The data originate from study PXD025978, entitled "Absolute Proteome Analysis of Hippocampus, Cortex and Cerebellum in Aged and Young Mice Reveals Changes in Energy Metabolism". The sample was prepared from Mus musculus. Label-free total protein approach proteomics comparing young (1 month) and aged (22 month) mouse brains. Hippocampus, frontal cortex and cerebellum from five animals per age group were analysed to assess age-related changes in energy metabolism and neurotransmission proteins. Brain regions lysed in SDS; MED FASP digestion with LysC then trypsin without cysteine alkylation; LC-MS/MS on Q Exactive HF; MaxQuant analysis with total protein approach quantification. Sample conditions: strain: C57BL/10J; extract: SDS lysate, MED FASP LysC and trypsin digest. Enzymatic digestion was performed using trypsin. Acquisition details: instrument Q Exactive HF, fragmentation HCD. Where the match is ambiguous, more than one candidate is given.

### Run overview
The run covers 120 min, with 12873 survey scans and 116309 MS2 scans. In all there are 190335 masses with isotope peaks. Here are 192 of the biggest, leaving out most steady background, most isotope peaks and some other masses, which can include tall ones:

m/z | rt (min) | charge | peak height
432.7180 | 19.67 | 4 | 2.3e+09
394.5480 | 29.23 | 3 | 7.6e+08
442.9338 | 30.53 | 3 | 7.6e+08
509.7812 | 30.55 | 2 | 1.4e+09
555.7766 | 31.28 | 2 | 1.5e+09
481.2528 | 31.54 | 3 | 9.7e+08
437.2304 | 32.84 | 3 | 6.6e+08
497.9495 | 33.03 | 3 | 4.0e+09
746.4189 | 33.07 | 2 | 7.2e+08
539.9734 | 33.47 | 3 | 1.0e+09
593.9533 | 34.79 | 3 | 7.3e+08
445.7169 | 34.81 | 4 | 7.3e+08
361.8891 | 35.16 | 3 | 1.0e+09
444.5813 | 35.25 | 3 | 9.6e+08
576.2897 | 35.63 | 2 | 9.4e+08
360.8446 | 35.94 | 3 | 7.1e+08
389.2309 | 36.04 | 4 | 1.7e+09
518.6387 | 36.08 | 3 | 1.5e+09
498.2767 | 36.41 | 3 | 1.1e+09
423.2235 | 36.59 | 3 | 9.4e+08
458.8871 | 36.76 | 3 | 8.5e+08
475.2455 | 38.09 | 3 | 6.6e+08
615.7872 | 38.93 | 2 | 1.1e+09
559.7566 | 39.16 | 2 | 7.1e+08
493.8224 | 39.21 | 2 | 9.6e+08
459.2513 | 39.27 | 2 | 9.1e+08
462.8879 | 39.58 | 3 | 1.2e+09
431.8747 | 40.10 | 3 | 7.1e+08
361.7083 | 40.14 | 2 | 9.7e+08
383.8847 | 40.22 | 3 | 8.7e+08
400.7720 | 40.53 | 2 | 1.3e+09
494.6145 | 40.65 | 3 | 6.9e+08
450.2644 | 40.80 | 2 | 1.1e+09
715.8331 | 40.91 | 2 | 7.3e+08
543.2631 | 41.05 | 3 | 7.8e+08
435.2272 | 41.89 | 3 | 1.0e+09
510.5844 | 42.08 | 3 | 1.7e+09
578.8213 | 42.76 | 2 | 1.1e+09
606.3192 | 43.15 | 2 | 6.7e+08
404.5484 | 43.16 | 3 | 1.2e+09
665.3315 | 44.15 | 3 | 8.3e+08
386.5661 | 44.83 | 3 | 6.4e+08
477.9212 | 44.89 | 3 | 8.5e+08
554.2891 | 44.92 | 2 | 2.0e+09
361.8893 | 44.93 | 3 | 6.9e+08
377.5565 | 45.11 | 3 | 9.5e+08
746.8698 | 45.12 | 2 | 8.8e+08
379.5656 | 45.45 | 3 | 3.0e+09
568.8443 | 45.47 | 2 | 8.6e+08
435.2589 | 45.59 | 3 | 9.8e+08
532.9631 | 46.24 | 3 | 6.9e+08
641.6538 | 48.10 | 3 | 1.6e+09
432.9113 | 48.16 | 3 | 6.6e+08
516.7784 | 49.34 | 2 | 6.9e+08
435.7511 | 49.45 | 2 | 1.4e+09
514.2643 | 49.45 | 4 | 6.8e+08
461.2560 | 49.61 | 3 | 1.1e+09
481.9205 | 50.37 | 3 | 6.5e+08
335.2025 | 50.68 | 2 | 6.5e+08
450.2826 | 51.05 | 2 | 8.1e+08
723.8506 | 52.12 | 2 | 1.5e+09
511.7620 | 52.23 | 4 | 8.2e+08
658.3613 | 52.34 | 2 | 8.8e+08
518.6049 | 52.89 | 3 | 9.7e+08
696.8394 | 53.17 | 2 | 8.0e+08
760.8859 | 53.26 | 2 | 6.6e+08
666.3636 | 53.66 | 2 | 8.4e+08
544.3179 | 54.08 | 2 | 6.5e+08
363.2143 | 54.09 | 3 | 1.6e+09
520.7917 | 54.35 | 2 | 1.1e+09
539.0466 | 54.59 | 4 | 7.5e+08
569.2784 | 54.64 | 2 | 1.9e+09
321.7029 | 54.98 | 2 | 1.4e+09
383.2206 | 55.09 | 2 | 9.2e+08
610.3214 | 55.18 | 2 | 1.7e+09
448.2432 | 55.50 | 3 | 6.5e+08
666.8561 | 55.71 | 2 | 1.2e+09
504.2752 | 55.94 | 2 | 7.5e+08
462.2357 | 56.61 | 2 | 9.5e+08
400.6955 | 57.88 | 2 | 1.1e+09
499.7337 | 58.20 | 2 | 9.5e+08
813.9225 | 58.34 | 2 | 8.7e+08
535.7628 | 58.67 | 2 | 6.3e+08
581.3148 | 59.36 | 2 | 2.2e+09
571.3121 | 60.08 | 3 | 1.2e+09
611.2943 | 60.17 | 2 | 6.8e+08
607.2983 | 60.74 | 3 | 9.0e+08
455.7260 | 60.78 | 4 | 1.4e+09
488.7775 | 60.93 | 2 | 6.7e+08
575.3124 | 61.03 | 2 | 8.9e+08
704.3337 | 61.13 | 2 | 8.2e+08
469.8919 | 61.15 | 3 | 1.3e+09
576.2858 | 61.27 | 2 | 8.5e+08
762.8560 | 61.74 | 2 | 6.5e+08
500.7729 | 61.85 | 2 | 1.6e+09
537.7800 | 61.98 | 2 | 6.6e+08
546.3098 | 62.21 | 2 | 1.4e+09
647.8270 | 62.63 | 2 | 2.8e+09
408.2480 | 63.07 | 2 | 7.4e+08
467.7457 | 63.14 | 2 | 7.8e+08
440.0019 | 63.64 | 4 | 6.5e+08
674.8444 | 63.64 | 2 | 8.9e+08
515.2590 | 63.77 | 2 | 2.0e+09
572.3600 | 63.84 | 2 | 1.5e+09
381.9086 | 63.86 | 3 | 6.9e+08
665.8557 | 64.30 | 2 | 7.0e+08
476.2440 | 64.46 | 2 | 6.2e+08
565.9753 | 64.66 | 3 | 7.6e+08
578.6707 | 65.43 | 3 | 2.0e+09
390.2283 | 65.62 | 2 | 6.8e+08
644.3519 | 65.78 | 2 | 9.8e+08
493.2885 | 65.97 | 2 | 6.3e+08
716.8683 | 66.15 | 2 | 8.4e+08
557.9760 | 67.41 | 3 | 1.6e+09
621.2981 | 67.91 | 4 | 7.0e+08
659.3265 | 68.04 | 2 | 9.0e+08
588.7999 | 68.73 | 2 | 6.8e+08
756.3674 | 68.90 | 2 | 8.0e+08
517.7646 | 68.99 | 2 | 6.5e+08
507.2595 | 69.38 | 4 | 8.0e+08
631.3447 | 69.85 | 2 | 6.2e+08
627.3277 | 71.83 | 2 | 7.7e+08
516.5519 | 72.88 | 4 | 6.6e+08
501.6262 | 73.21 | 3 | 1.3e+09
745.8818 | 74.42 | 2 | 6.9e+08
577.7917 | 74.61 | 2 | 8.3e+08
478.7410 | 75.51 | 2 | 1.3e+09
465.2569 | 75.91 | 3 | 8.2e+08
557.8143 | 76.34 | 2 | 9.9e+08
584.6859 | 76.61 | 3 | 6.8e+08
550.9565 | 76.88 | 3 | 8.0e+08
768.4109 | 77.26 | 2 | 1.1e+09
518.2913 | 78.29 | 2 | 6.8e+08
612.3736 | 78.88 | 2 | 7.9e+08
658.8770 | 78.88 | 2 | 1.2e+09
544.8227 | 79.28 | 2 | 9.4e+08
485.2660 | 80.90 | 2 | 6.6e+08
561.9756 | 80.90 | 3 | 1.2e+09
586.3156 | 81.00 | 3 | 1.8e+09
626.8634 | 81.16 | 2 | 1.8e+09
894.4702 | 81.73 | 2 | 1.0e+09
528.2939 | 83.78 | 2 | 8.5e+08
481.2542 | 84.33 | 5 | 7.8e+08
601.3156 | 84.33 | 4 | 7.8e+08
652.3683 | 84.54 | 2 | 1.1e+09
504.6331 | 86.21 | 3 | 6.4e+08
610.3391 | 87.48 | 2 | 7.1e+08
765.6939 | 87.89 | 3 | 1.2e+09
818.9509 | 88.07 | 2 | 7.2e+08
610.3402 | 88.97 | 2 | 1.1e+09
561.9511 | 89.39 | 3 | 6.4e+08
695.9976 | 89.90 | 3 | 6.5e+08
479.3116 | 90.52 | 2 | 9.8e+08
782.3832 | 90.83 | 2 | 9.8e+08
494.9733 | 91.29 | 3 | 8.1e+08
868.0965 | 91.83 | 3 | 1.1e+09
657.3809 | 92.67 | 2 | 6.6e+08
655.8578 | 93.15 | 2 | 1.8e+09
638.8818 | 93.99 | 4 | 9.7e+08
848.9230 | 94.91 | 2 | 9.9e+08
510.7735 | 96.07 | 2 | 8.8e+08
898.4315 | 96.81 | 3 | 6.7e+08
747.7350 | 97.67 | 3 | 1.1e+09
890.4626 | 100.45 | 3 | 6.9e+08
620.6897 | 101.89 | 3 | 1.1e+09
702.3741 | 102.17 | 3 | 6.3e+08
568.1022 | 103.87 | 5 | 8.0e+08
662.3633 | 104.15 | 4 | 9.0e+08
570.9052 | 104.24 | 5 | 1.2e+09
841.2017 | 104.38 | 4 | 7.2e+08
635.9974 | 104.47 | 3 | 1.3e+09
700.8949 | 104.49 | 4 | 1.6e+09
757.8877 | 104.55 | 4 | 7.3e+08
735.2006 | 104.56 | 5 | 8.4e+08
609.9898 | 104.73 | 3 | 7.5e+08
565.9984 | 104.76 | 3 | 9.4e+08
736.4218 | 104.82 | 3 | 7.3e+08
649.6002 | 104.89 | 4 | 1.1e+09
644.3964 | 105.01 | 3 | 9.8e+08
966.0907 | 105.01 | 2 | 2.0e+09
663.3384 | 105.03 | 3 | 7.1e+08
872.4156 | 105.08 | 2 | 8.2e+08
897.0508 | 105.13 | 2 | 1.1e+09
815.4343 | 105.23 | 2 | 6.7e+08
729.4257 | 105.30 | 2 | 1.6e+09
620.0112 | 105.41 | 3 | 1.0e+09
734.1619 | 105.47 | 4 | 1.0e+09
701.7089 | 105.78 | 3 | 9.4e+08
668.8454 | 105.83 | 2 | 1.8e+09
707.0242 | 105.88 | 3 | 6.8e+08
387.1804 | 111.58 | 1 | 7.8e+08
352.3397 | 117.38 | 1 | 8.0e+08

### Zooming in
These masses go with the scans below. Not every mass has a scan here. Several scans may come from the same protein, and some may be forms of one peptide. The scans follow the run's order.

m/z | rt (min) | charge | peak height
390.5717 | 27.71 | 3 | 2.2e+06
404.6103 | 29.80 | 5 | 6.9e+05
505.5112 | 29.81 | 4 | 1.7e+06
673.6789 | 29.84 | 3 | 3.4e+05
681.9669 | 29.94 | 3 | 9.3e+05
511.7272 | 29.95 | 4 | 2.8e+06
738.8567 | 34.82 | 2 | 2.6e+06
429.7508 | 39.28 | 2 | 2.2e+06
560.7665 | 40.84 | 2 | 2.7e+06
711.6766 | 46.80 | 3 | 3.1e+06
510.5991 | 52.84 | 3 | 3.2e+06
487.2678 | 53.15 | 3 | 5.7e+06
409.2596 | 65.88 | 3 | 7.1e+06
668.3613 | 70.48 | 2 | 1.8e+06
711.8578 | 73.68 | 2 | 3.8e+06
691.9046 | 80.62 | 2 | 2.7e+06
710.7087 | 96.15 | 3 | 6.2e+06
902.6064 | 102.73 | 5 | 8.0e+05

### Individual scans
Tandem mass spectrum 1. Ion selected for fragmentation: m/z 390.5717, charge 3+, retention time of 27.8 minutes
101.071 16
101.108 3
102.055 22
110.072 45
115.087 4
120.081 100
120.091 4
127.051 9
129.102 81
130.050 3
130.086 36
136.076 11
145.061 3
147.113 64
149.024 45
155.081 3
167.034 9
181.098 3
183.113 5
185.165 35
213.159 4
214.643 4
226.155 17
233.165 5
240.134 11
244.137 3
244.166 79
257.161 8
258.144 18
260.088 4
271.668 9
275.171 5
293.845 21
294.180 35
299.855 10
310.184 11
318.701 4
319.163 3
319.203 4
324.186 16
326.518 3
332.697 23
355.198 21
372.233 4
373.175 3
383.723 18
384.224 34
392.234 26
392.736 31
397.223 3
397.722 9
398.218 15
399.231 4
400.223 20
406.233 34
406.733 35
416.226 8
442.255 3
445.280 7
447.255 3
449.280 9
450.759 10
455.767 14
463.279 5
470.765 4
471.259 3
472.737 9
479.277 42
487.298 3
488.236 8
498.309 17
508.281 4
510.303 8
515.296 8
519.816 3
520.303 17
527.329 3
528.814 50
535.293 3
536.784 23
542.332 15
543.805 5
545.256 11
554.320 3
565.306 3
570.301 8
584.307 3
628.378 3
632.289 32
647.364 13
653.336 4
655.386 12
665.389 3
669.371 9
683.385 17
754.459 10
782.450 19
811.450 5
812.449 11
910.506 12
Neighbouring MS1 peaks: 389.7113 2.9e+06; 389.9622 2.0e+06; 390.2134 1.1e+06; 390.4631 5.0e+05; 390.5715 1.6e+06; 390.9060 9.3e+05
Peak assignments: 129.102 (y1-H2O), 147.113 (y1), 528.814 (y10++), 479.277 (y9++), 130.086 (y1-NH3), 185.165 (a2), 782.450 (b8), 258.144 (y2-NH3), 520.303 (y10-NH3++), 101.071 (immonium Q), 542.332 (y5), 754.459 (a8), 271.668 (y5++), 257.161 (y2-H2O), 510.303 (b5-NH3), 416.226 (internal SRAT), 445.280 (y4), 275.171 (y2), 470.765 (y9-NH3++), 213.159 (b2), 101.108 (immonium K), 527.329 (b5), 628.378 (b6)
Best hit: IVSRATPGLQK
Est. probability: 0.99
Source protein: Nuclear pore complex protein Nup107 (Nup107, Q8BH74)

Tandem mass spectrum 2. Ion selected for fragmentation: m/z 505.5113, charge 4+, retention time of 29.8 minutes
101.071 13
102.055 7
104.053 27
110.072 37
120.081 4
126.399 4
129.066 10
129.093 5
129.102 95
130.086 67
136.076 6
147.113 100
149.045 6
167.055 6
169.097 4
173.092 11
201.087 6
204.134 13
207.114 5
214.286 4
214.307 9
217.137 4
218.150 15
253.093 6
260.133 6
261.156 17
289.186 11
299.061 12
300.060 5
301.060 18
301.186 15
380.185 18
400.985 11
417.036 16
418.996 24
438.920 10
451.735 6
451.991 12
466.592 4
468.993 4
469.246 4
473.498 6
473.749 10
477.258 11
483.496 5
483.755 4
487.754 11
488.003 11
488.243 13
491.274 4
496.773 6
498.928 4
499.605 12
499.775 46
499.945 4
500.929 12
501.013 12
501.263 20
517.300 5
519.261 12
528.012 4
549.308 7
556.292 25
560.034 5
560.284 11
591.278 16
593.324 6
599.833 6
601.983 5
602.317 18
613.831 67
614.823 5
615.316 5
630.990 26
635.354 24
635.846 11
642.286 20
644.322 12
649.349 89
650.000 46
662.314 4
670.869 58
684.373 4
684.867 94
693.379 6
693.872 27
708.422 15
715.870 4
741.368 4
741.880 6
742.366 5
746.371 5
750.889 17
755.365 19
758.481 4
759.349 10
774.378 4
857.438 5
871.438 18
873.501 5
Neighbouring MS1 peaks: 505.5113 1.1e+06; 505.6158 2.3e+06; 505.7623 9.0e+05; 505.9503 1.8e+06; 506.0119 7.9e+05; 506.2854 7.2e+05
Peak assignments: 147.113 (y1), 129.102 (y1-H2O), 130.086 (y1-NH3), 650.000 (y19+++), 110.072 (immonium H), 104.053 (immonium M), 630.990 (y18+++), 556.292 (y16+++), 501.263 (prec-NH3++++), 871.438 (b18++), 750.889 (b15++), 101.071 (a2), 501.013 (prec-H2O++++), 500.929 (b15+++), 519.261 (y5), 473.749 (y18++++ isotope), 129.066 (b2), 741.880 (b15-H2O++), 473.498 (y18++++), 451.735 (y17++++), 260.133 (y5++), 614.823 (b12-NH3++), 742.366 (b15-NH3++), 601.983 (y17+++), 466.592 (y13+++), 774.378 (y8), 483.755 (y10-H2O++)
Best hit: AGSHGPDRTRPLPGTPSGMK
Est. probability: 0.90
Source protein: Cytospin-B (Specc1, Q5SXY1)

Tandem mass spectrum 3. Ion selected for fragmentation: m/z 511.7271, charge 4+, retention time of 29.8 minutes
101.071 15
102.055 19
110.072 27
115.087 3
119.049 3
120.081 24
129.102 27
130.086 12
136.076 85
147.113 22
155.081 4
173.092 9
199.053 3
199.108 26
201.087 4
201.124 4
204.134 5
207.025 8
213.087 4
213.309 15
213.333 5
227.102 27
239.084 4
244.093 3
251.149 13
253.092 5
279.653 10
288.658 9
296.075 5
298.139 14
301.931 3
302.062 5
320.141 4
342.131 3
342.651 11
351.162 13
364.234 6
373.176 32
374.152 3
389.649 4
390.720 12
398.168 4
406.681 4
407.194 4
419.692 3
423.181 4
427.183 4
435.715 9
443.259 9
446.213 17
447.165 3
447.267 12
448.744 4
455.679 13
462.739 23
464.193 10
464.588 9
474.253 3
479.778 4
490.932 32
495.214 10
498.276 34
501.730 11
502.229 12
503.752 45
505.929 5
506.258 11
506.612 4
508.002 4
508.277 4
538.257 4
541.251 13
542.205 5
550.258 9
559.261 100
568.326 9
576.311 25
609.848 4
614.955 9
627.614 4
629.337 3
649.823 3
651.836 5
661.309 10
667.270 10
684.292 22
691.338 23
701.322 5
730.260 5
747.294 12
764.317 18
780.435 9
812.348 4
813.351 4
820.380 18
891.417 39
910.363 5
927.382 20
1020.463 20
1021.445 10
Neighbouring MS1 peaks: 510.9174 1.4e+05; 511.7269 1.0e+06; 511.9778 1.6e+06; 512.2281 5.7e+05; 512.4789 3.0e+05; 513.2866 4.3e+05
Peak assignments: 559.261 (y10++), 136.076 (immonium Y), 891.417 (y8), 373.176 (y10+++), 129.102 (y1-H2O), 227.102 (internal PE), 199.108 (internal PE-CO), 576.311 (y5), 120.081 (immonium F), 691.338 (y6), 684.292 (b5), 147.113 (y1), 927.382 (b7), 1020.463 (y9), 102.055 (immonium E), 820.380 (y7), 446.213 (y8++), 101.071 (immonium Q), 298.139 (internal PEA), 455.679 (b7-NH3++), 130.086 (y1-NH3), 502.229 (y9-NH3++), 447.267 (y4), 501.730 (y9-H2O++), 342.651 (b5++), 279.653 (y5-H2O++), 464.193 (b7++), 667.270 (b5-NH3), 173.092 (internal EA-CO), 550.258 (y10-H2O++), 288.658 (y5++), 910.363 (b7-NH3), 406.681 (b6++), 239.084 (a2), 201.087 (internal EA), 627.614 (y16+++), 423.181 (b3), 213.087 (internal DP), 427.183 (internal PEAE), 812.348 (b6), 398.168 (b6-NH3++), 244.093 (internal QD), 342.131 (internal DPE)
Best hit: YCRFNQDPEAEDEGRSK
Est. probability: 0.99
Source protein: Arginyl-tRNA--protein transferase 1 (Ate1, Q9Z2A5)

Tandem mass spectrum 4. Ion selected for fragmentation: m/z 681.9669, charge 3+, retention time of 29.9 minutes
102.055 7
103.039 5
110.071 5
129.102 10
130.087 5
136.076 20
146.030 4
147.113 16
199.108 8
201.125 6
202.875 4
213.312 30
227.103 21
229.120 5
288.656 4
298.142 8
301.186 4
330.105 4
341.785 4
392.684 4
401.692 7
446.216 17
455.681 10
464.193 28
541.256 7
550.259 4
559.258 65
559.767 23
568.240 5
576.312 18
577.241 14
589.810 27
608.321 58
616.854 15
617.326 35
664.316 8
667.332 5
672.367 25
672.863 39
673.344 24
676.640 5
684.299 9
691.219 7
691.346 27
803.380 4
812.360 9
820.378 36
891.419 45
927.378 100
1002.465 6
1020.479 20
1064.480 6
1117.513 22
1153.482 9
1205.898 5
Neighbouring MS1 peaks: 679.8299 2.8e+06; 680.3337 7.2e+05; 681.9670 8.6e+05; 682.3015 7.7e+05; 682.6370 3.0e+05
Same neutral mass as scan 3, at another charge and at about the same time. The peaks in common include scan 3's y5, y5++, y6, y7, y8, y8++, y9 and y10++.
Peak assignments: 927.378 (b7), 559.258 (y10++), 891.419 (y8), 820.378 (y7), 464.193 (b7++), 691.346 (y6), 1117.513 (y10), 227.103 (internal PE), 1020.479 (y9), 136.076 (immonium Y), 576.312 (y5), 446.216 (y8++), 147.113 (y1), 577.241 (b9++), 129.102 (y1-H2O), 455.681 (b7-NH3++), 812.360 (b6), 1153.482 (b9), 684.299 (b5), 199.108 (internal PE-CO), 298.142 (internal PEA), 401.692 (y7-H2O++), 102.055 (immonium E), 1002.465 (y9-H2O), 130.087 (y1-NH3), 568.240 (b9-H2O++), 288.656 (y5++), 550.259 (y10-H2O++)
Best hit: YCRFNQDPEAEDEGRSK
Est. probability: 0.99
Source protein: Arginyl-tRNA--protein transferase 1 (Ate1, Q9Z2A5)

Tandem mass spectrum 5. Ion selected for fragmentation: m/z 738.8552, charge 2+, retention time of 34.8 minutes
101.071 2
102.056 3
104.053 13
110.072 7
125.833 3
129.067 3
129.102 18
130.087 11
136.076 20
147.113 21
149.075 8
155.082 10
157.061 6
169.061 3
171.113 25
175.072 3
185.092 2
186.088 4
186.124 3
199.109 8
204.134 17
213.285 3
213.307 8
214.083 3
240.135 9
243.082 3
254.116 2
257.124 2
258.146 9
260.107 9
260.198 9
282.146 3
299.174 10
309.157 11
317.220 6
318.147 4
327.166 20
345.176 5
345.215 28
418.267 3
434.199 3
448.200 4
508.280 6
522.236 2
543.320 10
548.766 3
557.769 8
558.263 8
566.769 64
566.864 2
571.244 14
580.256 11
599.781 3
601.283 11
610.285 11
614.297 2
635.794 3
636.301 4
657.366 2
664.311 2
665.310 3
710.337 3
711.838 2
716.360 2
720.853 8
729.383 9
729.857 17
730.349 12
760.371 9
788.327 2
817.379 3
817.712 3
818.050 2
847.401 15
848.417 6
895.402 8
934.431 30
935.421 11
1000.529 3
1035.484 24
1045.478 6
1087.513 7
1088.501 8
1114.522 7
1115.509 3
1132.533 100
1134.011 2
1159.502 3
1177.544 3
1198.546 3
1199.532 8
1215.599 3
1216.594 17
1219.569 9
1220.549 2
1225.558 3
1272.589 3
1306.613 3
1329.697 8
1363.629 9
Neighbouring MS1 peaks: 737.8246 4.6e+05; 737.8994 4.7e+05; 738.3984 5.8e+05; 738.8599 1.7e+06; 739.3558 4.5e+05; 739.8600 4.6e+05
Peak assignments: 1132.533 (y11), 566.769 (y11++), 934.431 (y9), 345.215 (y3), 171.113 (b2), 1035.484 (y10), 147.113 (y1), 327.166 (b4-H2O), 129.102 (y1-H2O), 729.857 (prec-H2O++), 847.401 (y8), 730.349 (prec-NH3++), 610.285 (y12++), 130.087 (y1-NH3), 601.283 (y12-H2O++), 543.320 (y5), 1219.569 (y12), 258.146 (b3), 760.371 (y7), 1363.629 (y14), 240.135 (b3-H2O), 557.769 (y11-H2O++), 199.109 (internal PT), 558.263 (y11-NH3++), 1114.522 (y11-H2O), 157.061 (internal SS-H2O), 345.176 (b4), 1306.613 (y13), 175.072 (internal SS), 1115.509 (y11-NH3), 185.092 (internal SP), 657.366 (y6)
Best hit: LGSSPTSSCNPTPTK
Est. probability: 0.99
Source protein: Cytospin-B (Specc1, Q5SXY1)

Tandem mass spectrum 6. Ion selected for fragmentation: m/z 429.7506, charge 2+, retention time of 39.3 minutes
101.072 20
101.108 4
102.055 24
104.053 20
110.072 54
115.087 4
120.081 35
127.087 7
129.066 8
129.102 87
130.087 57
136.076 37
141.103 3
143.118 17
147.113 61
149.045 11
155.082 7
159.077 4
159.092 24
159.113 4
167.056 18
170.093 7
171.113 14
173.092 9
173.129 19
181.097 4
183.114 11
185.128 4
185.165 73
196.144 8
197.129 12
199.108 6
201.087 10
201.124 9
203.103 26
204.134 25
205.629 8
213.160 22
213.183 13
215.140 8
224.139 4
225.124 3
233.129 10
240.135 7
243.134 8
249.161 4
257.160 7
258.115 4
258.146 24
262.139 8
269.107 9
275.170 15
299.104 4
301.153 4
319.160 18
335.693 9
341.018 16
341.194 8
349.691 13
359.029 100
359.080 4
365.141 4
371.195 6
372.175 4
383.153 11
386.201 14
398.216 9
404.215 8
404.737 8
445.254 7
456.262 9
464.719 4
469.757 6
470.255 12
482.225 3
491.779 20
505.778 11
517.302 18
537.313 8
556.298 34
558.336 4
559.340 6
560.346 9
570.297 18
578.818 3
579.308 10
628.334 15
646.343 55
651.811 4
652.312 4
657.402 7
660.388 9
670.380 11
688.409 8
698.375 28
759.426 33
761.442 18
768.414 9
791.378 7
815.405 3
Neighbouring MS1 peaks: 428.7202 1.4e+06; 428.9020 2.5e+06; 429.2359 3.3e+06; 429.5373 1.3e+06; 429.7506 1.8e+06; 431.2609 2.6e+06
Peak assignments: 129.102 (y1-H2O), 185.165 (a2), 147.113 (y1), 130.087 (y1-NH3), 646.343 (y5), 759.426 (y6), 102.055 (immonium E), 258.146 (y2-NH3), 213.160 (b2), 101.072 (immonium Q), 517.302 (y4), 628.334 (y5-H2O), 275.170 (y2), 386.201 (y3-H2O), 404.215 (y3), 257.160 (y2-H2O), 371.195 (internal LEQ), 372.175 (internal ELE), 101.108 (immonium K)
Best hit: VLELEQK
Est. probability: 0.95
Source protein: Cytospin-B (Specc1, Q5SXY1)

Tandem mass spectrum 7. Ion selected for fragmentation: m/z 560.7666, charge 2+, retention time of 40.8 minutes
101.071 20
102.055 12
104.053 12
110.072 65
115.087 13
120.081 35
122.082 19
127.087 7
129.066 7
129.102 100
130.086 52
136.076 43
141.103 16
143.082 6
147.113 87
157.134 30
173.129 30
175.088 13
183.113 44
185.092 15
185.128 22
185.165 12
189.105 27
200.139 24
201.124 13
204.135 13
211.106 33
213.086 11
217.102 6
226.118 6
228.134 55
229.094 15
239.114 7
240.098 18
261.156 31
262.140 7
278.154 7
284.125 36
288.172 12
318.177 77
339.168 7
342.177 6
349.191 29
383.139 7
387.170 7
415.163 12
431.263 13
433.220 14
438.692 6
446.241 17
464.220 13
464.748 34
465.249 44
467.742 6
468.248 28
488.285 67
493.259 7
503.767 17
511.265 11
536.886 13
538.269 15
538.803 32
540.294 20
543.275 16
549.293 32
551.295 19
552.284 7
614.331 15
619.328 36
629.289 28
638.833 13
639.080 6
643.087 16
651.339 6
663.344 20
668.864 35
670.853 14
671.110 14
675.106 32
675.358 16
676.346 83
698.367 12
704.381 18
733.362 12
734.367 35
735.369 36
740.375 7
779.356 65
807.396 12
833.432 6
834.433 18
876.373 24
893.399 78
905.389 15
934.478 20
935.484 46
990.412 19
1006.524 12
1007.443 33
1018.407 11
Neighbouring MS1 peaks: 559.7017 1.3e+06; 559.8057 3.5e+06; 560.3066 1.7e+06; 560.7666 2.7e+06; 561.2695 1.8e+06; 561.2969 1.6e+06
Peak assignments: 129.102 (y1-H2O), 147.113 (y1), 676.346 (y8), 893.399 (y10), 318.177 (y4), 488.285 (y6), 779.356 (y9), 228.134 (b2), 130.086 (y1-NH3), 619.328 (y7), 211.106 (b2-NH3), 1007.443 (y11), 261.156 (y3), 876.373 (y10-NH3), 200.139 (a2), 990.412 (y11-NH3), 204.135 (y2), 431.263 (y5), 104.053 (immonium M), 342.177 (b3), 438.692 (y10-NH3++)
Best hit: LNNCGMGIGGGK
Est. probability: 0.99
Source protein: Ran GTPase-activating protein 1 (Rangap1, P46061)

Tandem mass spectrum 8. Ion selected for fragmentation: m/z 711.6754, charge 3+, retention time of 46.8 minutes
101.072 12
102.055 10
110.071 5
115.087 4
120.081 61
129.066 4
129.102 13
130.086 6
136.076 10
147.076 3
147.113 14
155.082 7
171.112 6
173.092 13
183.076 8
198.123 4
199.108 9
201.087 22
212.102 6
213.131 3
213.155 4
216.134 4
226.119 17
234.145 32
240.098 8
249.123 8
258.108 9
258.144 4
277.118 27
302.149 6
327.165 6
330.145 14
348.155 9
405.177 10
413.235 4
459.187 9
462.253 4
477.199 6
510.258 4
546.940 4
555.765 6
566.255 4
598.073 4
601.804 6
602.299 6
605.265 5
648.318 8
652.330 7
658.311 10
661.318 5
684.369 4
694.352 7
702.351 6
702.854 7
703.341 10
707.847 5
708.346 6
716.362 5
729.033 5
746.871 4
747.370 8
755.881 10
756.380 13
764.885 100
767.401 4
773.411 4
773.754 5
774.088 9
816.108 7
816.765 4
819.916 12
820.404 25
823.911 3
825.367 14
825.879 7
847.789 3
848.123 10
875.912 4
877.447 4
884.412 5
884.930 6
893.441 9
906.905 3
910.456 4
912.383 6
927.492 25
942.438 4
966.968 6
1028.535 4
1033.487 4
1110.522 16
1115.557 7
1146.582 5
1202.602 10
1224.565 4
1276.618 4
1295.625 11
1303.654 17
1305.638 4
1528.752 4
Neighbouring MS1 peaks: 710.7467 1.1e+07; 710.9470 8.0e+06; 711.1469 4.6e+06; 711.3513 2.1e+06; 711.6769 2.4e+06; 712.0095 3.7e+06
Peak assignments: 764.885 (y14++), 120.081 (immonium F), 234.145 (y2), 277.118 (internal FE), 927.492 (y8), 820.404 (y15-NH3++), 201.087 (b2), 1303.654 (y12), 226.119 (internal QP), 147.113 (y1), 330.145 (b3-H2O), 173.092 (a2), 129.102 (y1-H2O), 756.380 (y14-NH3++), 101.072 (immonium Q), 819.916 (y15-H2O++), 405.177 (internal FEQ), 1202.602 (y11), 102.055 (a1), 755.881 (y14-H2O++), 348.155 (b3), 199.108 (internal TP), 258.108 (internal EQ), 893.441 (y16++), 459.187 (b4-H2O), 183.076 (b2-H2O), 240.098 (internal EQ-H2O), 249.123 (internal FE-CO), 694.352 (internal PPRDLD), 1115.557 (y10), 652.330 (y12++), 477.199 (b4), 966.968 (y17++), 171.112 (internal TP-CO), 130.086 (y1-NH3), 601.804 (y11++), 884.930 (y16-NH3++), 708.346 (y13-NH3++ isotope), 327.165 (internal PQT), 707.847 (y13-NH3++), 884.412 (b16-NH3++), 605.265 (b5), 716.362 (y13++), 216.134 (y2-H2O), 1028.535 (y9), 910.456 (y8-NH3), 1528.752 (y14), 462.253 (y4), 198.123 (internal QP-CO)
Best hit: EAFEQPQTSSTPPRDLDSK
Est. probability: 0.99
Source protein: Dual specificity mitogen-activated protein kinase kinase 6 (Map2k6, P70236)

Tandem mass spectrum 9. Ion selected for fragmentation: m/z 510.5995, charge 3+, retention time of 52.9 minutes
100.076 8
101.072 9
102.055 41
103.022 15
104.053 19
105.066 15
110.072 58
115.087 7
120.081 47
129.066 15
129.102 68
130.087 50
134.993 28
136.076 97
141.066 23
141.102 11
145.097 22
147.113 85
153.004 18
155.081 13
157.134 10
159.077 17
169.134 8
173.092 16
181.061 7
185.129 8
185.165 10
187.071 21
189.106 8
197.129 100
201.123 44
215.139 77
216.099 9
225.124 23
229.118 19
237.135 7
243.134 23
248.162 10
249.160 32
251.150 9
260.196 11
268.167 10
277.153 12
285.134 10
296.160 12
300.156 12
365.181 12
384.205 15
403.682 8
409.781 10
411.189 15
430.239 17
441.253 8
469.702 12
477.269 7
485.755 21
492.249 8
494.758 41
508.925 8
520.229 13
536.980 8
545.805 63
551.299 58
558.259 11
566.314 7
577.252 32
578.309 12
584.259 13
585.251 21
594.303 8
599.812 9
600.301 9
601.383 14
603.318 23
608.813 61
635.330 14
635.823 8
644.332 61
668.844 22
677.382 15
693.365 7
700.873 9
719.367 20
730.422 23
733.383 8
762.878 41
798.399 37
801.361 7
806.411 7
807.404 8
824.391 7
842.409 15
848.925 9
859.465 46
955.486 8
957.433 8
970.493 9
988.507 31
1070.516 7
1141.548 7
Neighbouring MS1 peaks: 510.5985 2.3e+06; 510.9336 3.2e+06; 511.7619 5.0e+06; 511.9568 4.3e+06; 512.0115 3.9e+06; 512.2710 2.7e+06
Peak assignments: 147.113 (y1), 215.139 (a2), 129.102 (y1-H2O), 644.332 (y11++), 608.813 (y10++), 551.299 (y9++), 130.087 (y1-NH3), 859.465 (y7), 494.758 (y8++), 102.055 (a1), 988.507 (y8), 243.134 (b2), 730.422 (y6), 225.124 (b2-H2O), 485.755 (y8-H2O++), 430.239 (y7++), 411.189 (b4-H2O), 635.330 (y11-H2O++), 601.383 (y5), 300.156 (internal LAD), 296.160 (b3-H2O), 260.196 (y2), 599.812 (y10-H2O++), 600.301 (y10-NH3++), 970.493 (y8-H2O), 700.873 (y12++), 635.823 (y11-NH3++)
Best hit: ELADLEEENRALK
Est. probability: 0.99
Source protein: Cytospin-B (Specc1, Q5SXY1)

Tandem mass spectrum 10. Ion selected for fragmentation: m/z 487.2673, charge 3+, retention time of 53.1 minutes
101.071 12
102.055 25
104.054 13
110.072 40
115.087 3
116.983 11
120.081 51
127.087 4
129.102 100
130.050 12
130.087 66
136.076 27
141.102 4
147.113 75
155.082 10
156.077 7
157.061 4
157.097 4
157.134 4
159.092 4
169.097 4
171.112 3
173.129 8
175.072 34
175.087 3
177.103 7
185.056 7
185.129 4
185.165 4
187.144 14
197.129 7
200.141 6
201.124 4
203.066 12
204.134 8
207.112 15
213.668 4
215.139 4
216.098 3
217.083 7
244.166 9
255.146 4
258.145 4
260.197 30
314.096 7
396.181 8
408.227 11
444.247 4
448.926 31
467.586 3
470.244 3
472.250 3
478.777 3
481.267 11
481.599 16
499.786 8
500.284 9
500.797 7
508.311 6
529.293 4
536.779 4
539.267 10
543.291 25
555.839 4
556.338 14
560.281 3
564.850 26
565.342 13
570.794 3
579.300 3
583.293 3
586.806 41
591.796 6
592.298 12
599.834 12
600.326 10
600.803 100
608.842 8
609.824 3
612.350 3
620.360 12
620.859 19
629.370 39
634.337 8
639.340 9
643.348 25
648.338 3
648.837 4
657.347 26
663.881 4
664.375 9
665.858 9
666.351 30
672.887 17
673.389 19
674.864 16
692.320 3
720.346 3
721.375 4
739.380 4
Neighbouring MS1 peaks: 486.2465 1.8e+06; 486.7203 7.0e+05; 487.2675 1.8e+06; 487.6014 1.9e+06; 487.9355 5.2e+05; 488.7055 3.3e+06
Peak assignments: 600.803 (b10++), 129.102 (y1-H2O), 147.113 (y1), 130.087 (y1-NH3), 629.370 (y10++), 175.072 (a2), 448.926 (y11+++), 260.197 (y2), 657.347 (b11++), 564.850 (y9++), 102.055 (immonium E), 673.389 (y11++ isotope), 620.859 (y10-NH3++), 672.887 (y11++), 481.599 (prec-NH3+++), 556.338 (y9-NH3++), 592.298 (b10-NH3++), 620.360 (y10-H2O++), 203.066 (b2), 481.267 (prec-H2O+++), 500.284 (y8-NH3++ isotope), 664.375 (y11-NH3++), 499.786 (y8-NH3++), 314.096 (b3-H2O), 217.083 (internal SE), 185.056 (b2-H2O), 591.796 (b10-H2O++), 508.311 (y8++), 555.839 (y9-H2O++), 648.837 (b11-NH3++), 663.881 (y11-H2O++), 648.338 (b11-H2O++)
Best hit: DSEINRLRSELK
Est. probability: 0.99
Source protein: Cytospin-B (Specc1, Q5SXY1)

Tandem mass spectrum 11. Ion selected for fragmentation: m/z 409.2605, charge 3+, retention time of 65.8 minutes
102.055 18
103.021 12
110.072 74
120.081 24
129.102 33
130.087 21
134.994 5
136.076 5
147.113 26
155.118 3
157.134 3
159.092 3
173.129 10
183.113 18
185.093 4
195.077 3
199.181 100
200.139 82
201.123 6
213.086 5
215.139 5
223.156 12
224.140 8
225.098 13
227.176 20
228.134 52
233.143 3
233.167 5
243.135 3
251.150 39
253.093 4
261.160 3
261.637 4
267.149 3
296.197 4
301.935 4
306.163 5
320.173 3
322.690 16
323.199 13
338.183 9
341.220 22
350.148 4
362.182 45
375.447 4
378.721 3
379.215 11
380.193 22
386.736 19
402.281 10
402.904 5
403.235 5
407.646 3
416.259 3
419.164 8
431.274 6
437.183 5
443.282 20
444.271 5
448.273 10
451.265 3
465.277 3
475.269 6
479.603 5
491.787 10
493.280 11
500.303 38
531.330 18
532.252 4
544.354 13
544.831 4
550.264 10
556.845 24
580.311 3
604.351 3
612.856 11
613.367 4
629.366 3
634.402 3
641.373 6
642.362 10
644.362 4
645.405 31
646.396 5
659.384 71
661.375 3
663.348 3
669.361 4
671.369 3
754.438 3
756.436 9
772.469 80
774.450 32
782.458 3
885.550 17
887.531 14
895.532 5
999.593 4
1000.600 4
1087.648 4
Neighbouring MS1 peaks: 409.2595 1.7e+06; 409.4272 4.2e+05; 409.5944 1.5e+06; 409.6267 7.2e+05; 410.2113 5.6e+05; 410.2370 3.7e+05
Peak assignments: 199.181 (a2), 772.469 (y6), 659.384 (y5), 500.303 (y8++), 129.102 (y1-H2O), 147.113 (y1), 556.845 (y9++), 341.220 (b3), 130.087 (y1-NH3), 227.176 (b2), 443.282 (y7++), 386.736 (y6++), 531.330 (y4), 102.055 (immonium E), 885.550 (y7), 642.362 (y5-NH3), 402.281 (y3), 491.787 (y8-NH3++), 641.373 (y5-H2O), 1000.600 (y8 isotope), 999.593 (y8)
Best hit: LINLLQERVK
Est. probability: 0.99
Source protein: Cytospin-B (Specc1, Q5SXY1)

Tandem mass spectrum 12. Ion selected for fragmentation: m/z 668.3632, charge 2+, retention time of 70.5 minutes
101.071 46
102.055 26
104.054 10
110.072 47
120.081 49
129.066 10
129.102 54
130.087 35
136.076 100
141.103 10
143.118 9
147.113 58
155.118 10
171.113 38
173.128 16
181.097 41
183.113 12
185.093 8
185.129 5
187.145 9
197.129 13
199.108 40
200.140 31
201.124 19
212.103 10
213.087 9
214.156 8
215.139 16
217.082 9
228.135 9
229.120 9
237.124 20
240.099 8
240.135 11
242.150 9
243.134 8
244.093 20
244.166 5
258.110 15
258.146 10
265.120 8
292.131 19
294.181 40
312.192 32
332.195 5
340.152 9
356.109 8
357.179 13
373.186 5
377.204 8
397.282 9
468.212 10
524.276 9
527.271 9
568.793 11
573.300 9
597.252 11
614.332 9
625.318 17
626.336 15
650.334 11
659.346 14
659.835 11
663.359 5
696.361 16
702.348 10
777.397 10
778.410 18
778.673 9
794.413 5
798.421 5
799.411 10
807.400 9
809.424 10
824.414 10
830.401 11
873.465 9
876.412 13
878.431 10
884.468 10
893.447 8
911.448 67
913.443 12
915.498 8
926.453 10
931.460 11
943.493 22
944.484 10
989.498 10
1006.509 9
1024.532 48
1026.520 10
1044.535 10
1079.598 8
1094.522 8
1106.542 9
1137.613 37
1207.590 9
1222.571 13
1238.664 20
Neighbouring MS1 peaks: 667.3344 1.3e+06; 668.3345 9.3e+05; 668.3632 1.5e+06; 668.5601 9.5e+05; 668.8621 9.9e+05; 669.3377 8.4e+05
Peak assignments: 911.448 (y8), 147.113 (y1), 129.102 (y1-H2O), 120.081 (immonium F), 1024.532 (y9), 101.071 (immonium Q), 181.097 (b2-H2O), 294.181 (b3-H2O), 199.108 (b2), 171.113 (a2), 1137.613 (y10), 130.087 (y1-NH3), 312.192 (b3), 102.055 (immonium E), 1238.664 (y11), 625.318 (y5), 696.361 (y6), 824.414 (y7), 258.146 (y2-H2O), 524.276 (y4), 377.204 (y3)
Best hit: PTLLSQATFTEK
Est. probability: 0.99
Source protein: Nuclear pore complex protein Nup107 (Nup107, Q8BH74)

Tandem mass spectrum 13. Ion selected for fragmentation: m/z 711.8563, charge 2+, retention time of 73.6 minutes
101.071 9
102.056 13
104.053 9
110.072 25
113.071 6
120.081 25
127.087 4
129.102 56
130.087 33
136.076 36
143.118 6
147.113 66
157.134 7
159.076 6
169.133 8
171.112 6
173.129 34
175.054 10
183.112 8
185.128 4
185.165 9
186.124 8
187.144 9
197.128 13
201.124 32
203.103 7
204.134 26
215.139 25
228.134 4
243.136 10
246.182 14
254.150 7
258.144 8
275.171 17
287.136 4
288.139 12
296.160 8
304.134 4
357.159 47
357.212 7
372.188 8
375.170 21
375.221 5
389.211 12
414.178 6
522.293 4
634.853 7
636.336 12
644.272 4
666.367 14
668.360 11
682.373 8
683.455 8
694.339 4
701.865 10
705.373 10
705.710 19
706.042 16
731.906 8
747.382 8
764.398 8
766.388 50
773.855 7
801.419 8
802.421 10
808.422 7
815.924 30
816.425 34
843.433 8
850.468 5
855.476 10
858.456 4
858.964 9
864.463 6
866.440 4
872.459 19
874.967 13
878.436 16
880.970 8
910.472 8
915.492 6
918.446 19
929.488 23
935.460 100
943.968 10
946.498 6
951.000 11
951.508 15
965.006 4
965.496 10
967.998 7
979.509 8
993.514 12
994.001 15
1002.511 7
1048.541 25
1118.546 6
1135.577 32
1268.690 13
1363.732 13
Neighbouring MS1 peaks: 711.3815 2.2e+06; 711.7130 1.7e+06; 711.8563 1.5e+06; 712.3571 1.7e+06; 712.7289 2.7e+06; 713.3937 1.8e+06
Peak assignments: 935.460 (y8), 147.113 (y1), 129.102 (y1-H2O), 357.159 (b4-H2O), 130.087 (y1-NH3), 1135.577 (y10), 1048.541 (y9), 120.081 (immonium F), 375.170 (b4), 878.436 (y7), 246.182 (y2), 102.056 (immonium E), 636.336 (y5), 288.139 (b3), 175.054 (b2), 101.071 (immonium Q), 764.398 (y6), 372.188 (internal SIGN), 258.144 (internal SIG), 357.212 (y3-H2O), 1118.546 (y10-NH3), 375.221 (y3), 304.134 (internal CIS), 522.293 (y4)
Best hit: ACISIGNQNFEVK
Est. probability: 0.99
Source protein: Dual specificity mitogen-activated protein kinase kinase 6 (Map2k6, P70236)

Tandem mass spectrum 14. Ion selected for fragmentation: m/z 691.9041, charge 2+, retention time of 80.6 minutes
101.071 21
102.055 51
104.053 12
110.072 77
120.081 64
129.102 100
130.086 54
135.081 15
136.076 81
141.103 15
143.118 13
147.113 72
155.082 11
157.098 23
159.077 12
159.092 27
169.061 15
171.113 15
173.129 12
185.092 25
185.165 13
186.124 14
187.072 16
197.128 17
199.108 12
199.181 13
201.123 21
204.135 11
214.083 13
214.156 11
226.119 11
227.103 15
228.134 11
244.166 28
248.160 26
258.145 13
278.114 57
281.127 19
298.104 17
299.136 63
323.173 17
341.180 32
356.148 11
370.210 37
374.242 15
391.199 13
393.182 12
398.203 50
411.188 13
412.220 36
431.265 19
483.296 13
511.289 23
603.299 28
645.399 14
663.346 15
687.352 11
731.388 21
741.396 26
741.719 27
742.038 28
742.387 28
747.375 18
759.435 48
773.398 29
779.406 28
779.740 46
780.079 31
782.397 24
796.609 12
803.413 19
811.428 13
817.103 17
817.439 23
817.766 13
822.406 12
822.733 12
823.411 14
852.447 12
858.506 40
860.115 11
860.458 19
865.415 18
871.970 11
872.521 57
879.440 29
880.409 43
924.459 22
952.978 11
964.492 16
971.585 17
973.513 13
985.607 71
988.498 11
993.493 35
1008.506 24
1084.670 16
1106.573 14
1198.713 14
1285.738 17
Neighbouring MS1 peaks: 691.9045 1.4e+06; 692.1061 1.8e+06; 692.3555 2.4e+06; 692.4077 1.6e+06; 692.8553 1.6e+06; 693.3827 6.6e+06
Peak assignments: 129.102 (y1-H2O), 147.113 (y1), 985.607 (y9), 299.136 (b3), 872.521 (y8), 130.086 (y1-NH3), 398.203 (b4), 759.435 (y7), 370.210 (a4), 185.092 (b2), 511.289 (b5), 157.098 (a2), 101.071 (immonium Q), 431.265 (y4), 281.127 (b3-H2O), 1285.738 (y12), 1084.670 (y10), 374.242 (y3), 645.399 (y6), 1198.713 (y11), 483.296 (a5)
Best hit: PSNVLINTLGQVK
Est. probability: 0.99
Source protein: Dual specificity mitogen-activated protein kinase kinase 6 (Map2k6, P70236)

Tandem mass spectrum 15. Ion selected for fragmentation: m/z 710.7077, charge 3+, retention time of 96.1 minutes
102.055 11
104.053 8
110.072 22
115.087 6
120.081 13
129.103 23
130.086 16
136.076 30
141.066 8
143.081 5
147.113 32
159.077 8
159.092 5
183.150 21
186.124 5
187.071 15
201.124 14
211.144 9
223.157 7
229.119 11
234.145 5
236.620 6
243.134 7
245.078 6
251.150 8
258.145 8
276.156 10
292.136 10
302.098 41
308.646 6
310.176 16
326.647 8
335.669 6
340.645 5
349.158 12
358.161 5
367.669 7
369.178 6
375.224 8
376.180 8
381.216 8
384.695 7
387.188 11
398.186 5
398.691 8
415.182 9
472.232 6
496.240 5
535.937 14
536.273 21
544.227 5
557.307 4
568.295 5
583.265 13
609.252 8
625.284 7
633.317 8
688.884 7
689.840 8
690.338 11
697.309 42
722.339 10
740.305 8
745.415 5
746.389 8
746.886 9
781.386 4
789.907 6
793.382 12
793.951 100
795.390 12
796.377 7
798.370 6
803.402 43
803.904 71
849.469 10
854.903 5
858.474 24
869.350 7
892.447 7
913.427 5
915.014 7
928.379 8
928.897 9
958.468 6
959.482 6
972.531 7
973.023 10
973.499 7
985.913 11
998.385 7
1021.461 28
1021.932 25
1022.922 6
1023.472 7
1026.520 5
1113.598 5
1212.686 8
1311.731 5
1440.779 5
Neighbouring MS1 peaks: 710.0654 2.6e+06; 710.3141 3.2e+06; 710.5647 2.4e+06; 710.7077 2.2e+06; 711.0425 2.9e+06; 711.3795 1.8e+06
Peak assignments: 793.951 (y15++), 302.098 (b3), 147.113 (y1), 136.076 (immonium Y), 858.474 (y16++), 129.103 (y1-H2O), 130.086 (y1-NH3), 187.071 (b2), 102.055 (immonium E), 387.188 (a4), 849.469 (y16-H2O++), 276.156 (y2), 415.182 (b4), 159.077 (a2), 375.224 (y3), 258.145 (y2-H2O), 688.884 (y13++), 972.531 (y18++), 915.014 (y17++), 358.161 (internal DLE), 544.227 (b5), 745.415 (y14++)
Best hit: ADDLEPIVELGRGAYGVVEK
Est. probability: 0.90
Source protein: Dual specificity mitogen-activated protein kinase kinase 6 (Map2k6, P70236)
Probable co-eluting peptide: HIM[+15.9949]GQNVADYMRYLMEEDEDAYK, charge 4, m/z 710.06; its peaks: 251.150 (b2), 310.176 (y2), 381.216 (y3), 398.186 (b3), 496.240 (y4), 583.265 (b5), 625.284 (y5), 697.309 (b6), 796.377 (b7), 869.350 (y7)

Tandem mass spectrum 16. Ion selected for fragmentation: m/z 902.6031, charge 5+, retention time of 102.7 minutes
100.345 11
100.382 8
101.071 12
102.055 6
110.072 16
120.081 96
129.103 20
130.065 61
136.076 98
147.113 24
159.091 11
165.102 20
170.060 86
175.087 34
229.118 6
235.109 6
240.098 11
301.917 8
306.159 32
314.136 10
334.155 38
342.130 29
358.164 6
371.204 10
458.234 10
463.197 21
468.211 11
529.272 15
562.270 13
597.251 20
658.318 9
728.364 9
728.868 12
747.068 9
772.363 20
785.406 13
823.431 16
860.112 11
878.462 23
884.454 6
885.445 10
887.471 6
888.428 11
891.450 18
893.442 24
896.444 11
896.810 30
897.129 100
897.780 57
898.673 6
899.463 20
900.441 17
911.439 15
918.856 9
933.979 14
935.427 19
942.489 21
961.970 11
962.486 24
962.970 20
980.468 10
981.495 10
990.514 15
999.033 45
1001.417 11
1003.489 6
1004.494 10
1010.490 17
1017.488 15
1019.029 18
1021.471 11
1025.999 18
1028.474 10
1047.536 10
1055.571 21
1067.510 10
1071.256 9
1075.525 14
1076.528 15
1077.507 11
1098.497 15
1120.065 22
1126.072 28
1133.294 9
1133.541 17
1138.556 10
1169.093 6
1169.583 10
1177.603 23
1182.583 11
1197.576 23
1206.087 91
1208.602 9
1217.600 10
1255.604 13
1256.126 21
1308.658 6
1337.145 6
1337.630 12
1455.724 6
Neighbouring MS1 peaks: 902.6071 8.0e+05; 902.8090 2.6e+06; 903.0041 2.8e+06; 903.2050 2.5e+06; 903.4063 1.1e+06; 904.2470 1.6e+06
Peak assignments: no assignments
Best hit: unassigned

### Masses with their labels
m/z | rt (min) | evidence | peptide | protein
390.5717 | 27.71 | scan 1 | IVSRATPGLQK | Nup107
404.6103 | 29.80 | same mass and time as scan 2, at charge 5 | AGSHGPDRTRPLPGTPSGMK | Specc1
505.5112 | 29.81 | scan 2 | AGSHGPDRTRPLPGTPSGMK | Specc1
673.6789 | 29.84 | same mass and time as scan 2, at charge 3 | AGSHGPDRTRPLPGTPSGMK | Specc1
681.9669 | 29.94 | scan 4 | YCRFNQDPEAEDEGRSK | Ate1
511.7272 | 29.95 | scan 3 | YCRFNQDPEAEDEGRSK | Ate1
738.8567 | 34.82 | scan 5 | LGSSPTSSCNPTPTK | Specc1
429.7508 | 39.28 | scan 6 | VLELEQK | Specc1
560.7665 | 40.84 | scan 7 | LNNCGMGIGGGK | Rangap1
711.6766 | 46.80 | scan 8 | EAFEQPQTSSTPPRDLDSK | Map2k6
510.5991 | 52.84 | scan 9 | ELADLEEENRALK | Specc1
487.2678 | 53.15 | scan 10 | DSEINRLRSELK | Specc1
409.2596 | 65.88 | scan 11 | LINLLQERVK | Specc1
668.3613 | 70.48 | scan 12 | PTLLSQATFTEK | Nup107
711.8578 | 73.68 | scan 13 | ACISIGNQNFEVK | Map2k6
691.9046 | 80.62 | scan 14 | PSNVLINTLGQVK | Map2k6
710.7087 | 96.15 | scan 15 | ADDLEPIVELGRGAYGVVEK | Map2k6
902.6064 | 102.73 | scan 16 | unlabelled | -

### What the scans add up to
- Scans 1 and 12: 2 peptides of Nuclear pore complex protein Nup107 (Nup107, Q8BH74). These scans cover residues 192-202 and 775-786 of its 926 residues.
- Scans 2, 5, 6, 9, 10 and 11: 6 peptides of Cytospin-B (Specc1, Q5SXY1). These scans cover residues 14-33, 130-144, 180-191, 238-250, 442-451 and 462-468 of its 1067 residues.
- Scans 8, 13, 14 and 15: 4 peptides of Dual specificity mitogen-activated protein kinase kinase 6 (Map2k6, P70236). These scans cover residues 18-69 and 182-194 of its 334 residues.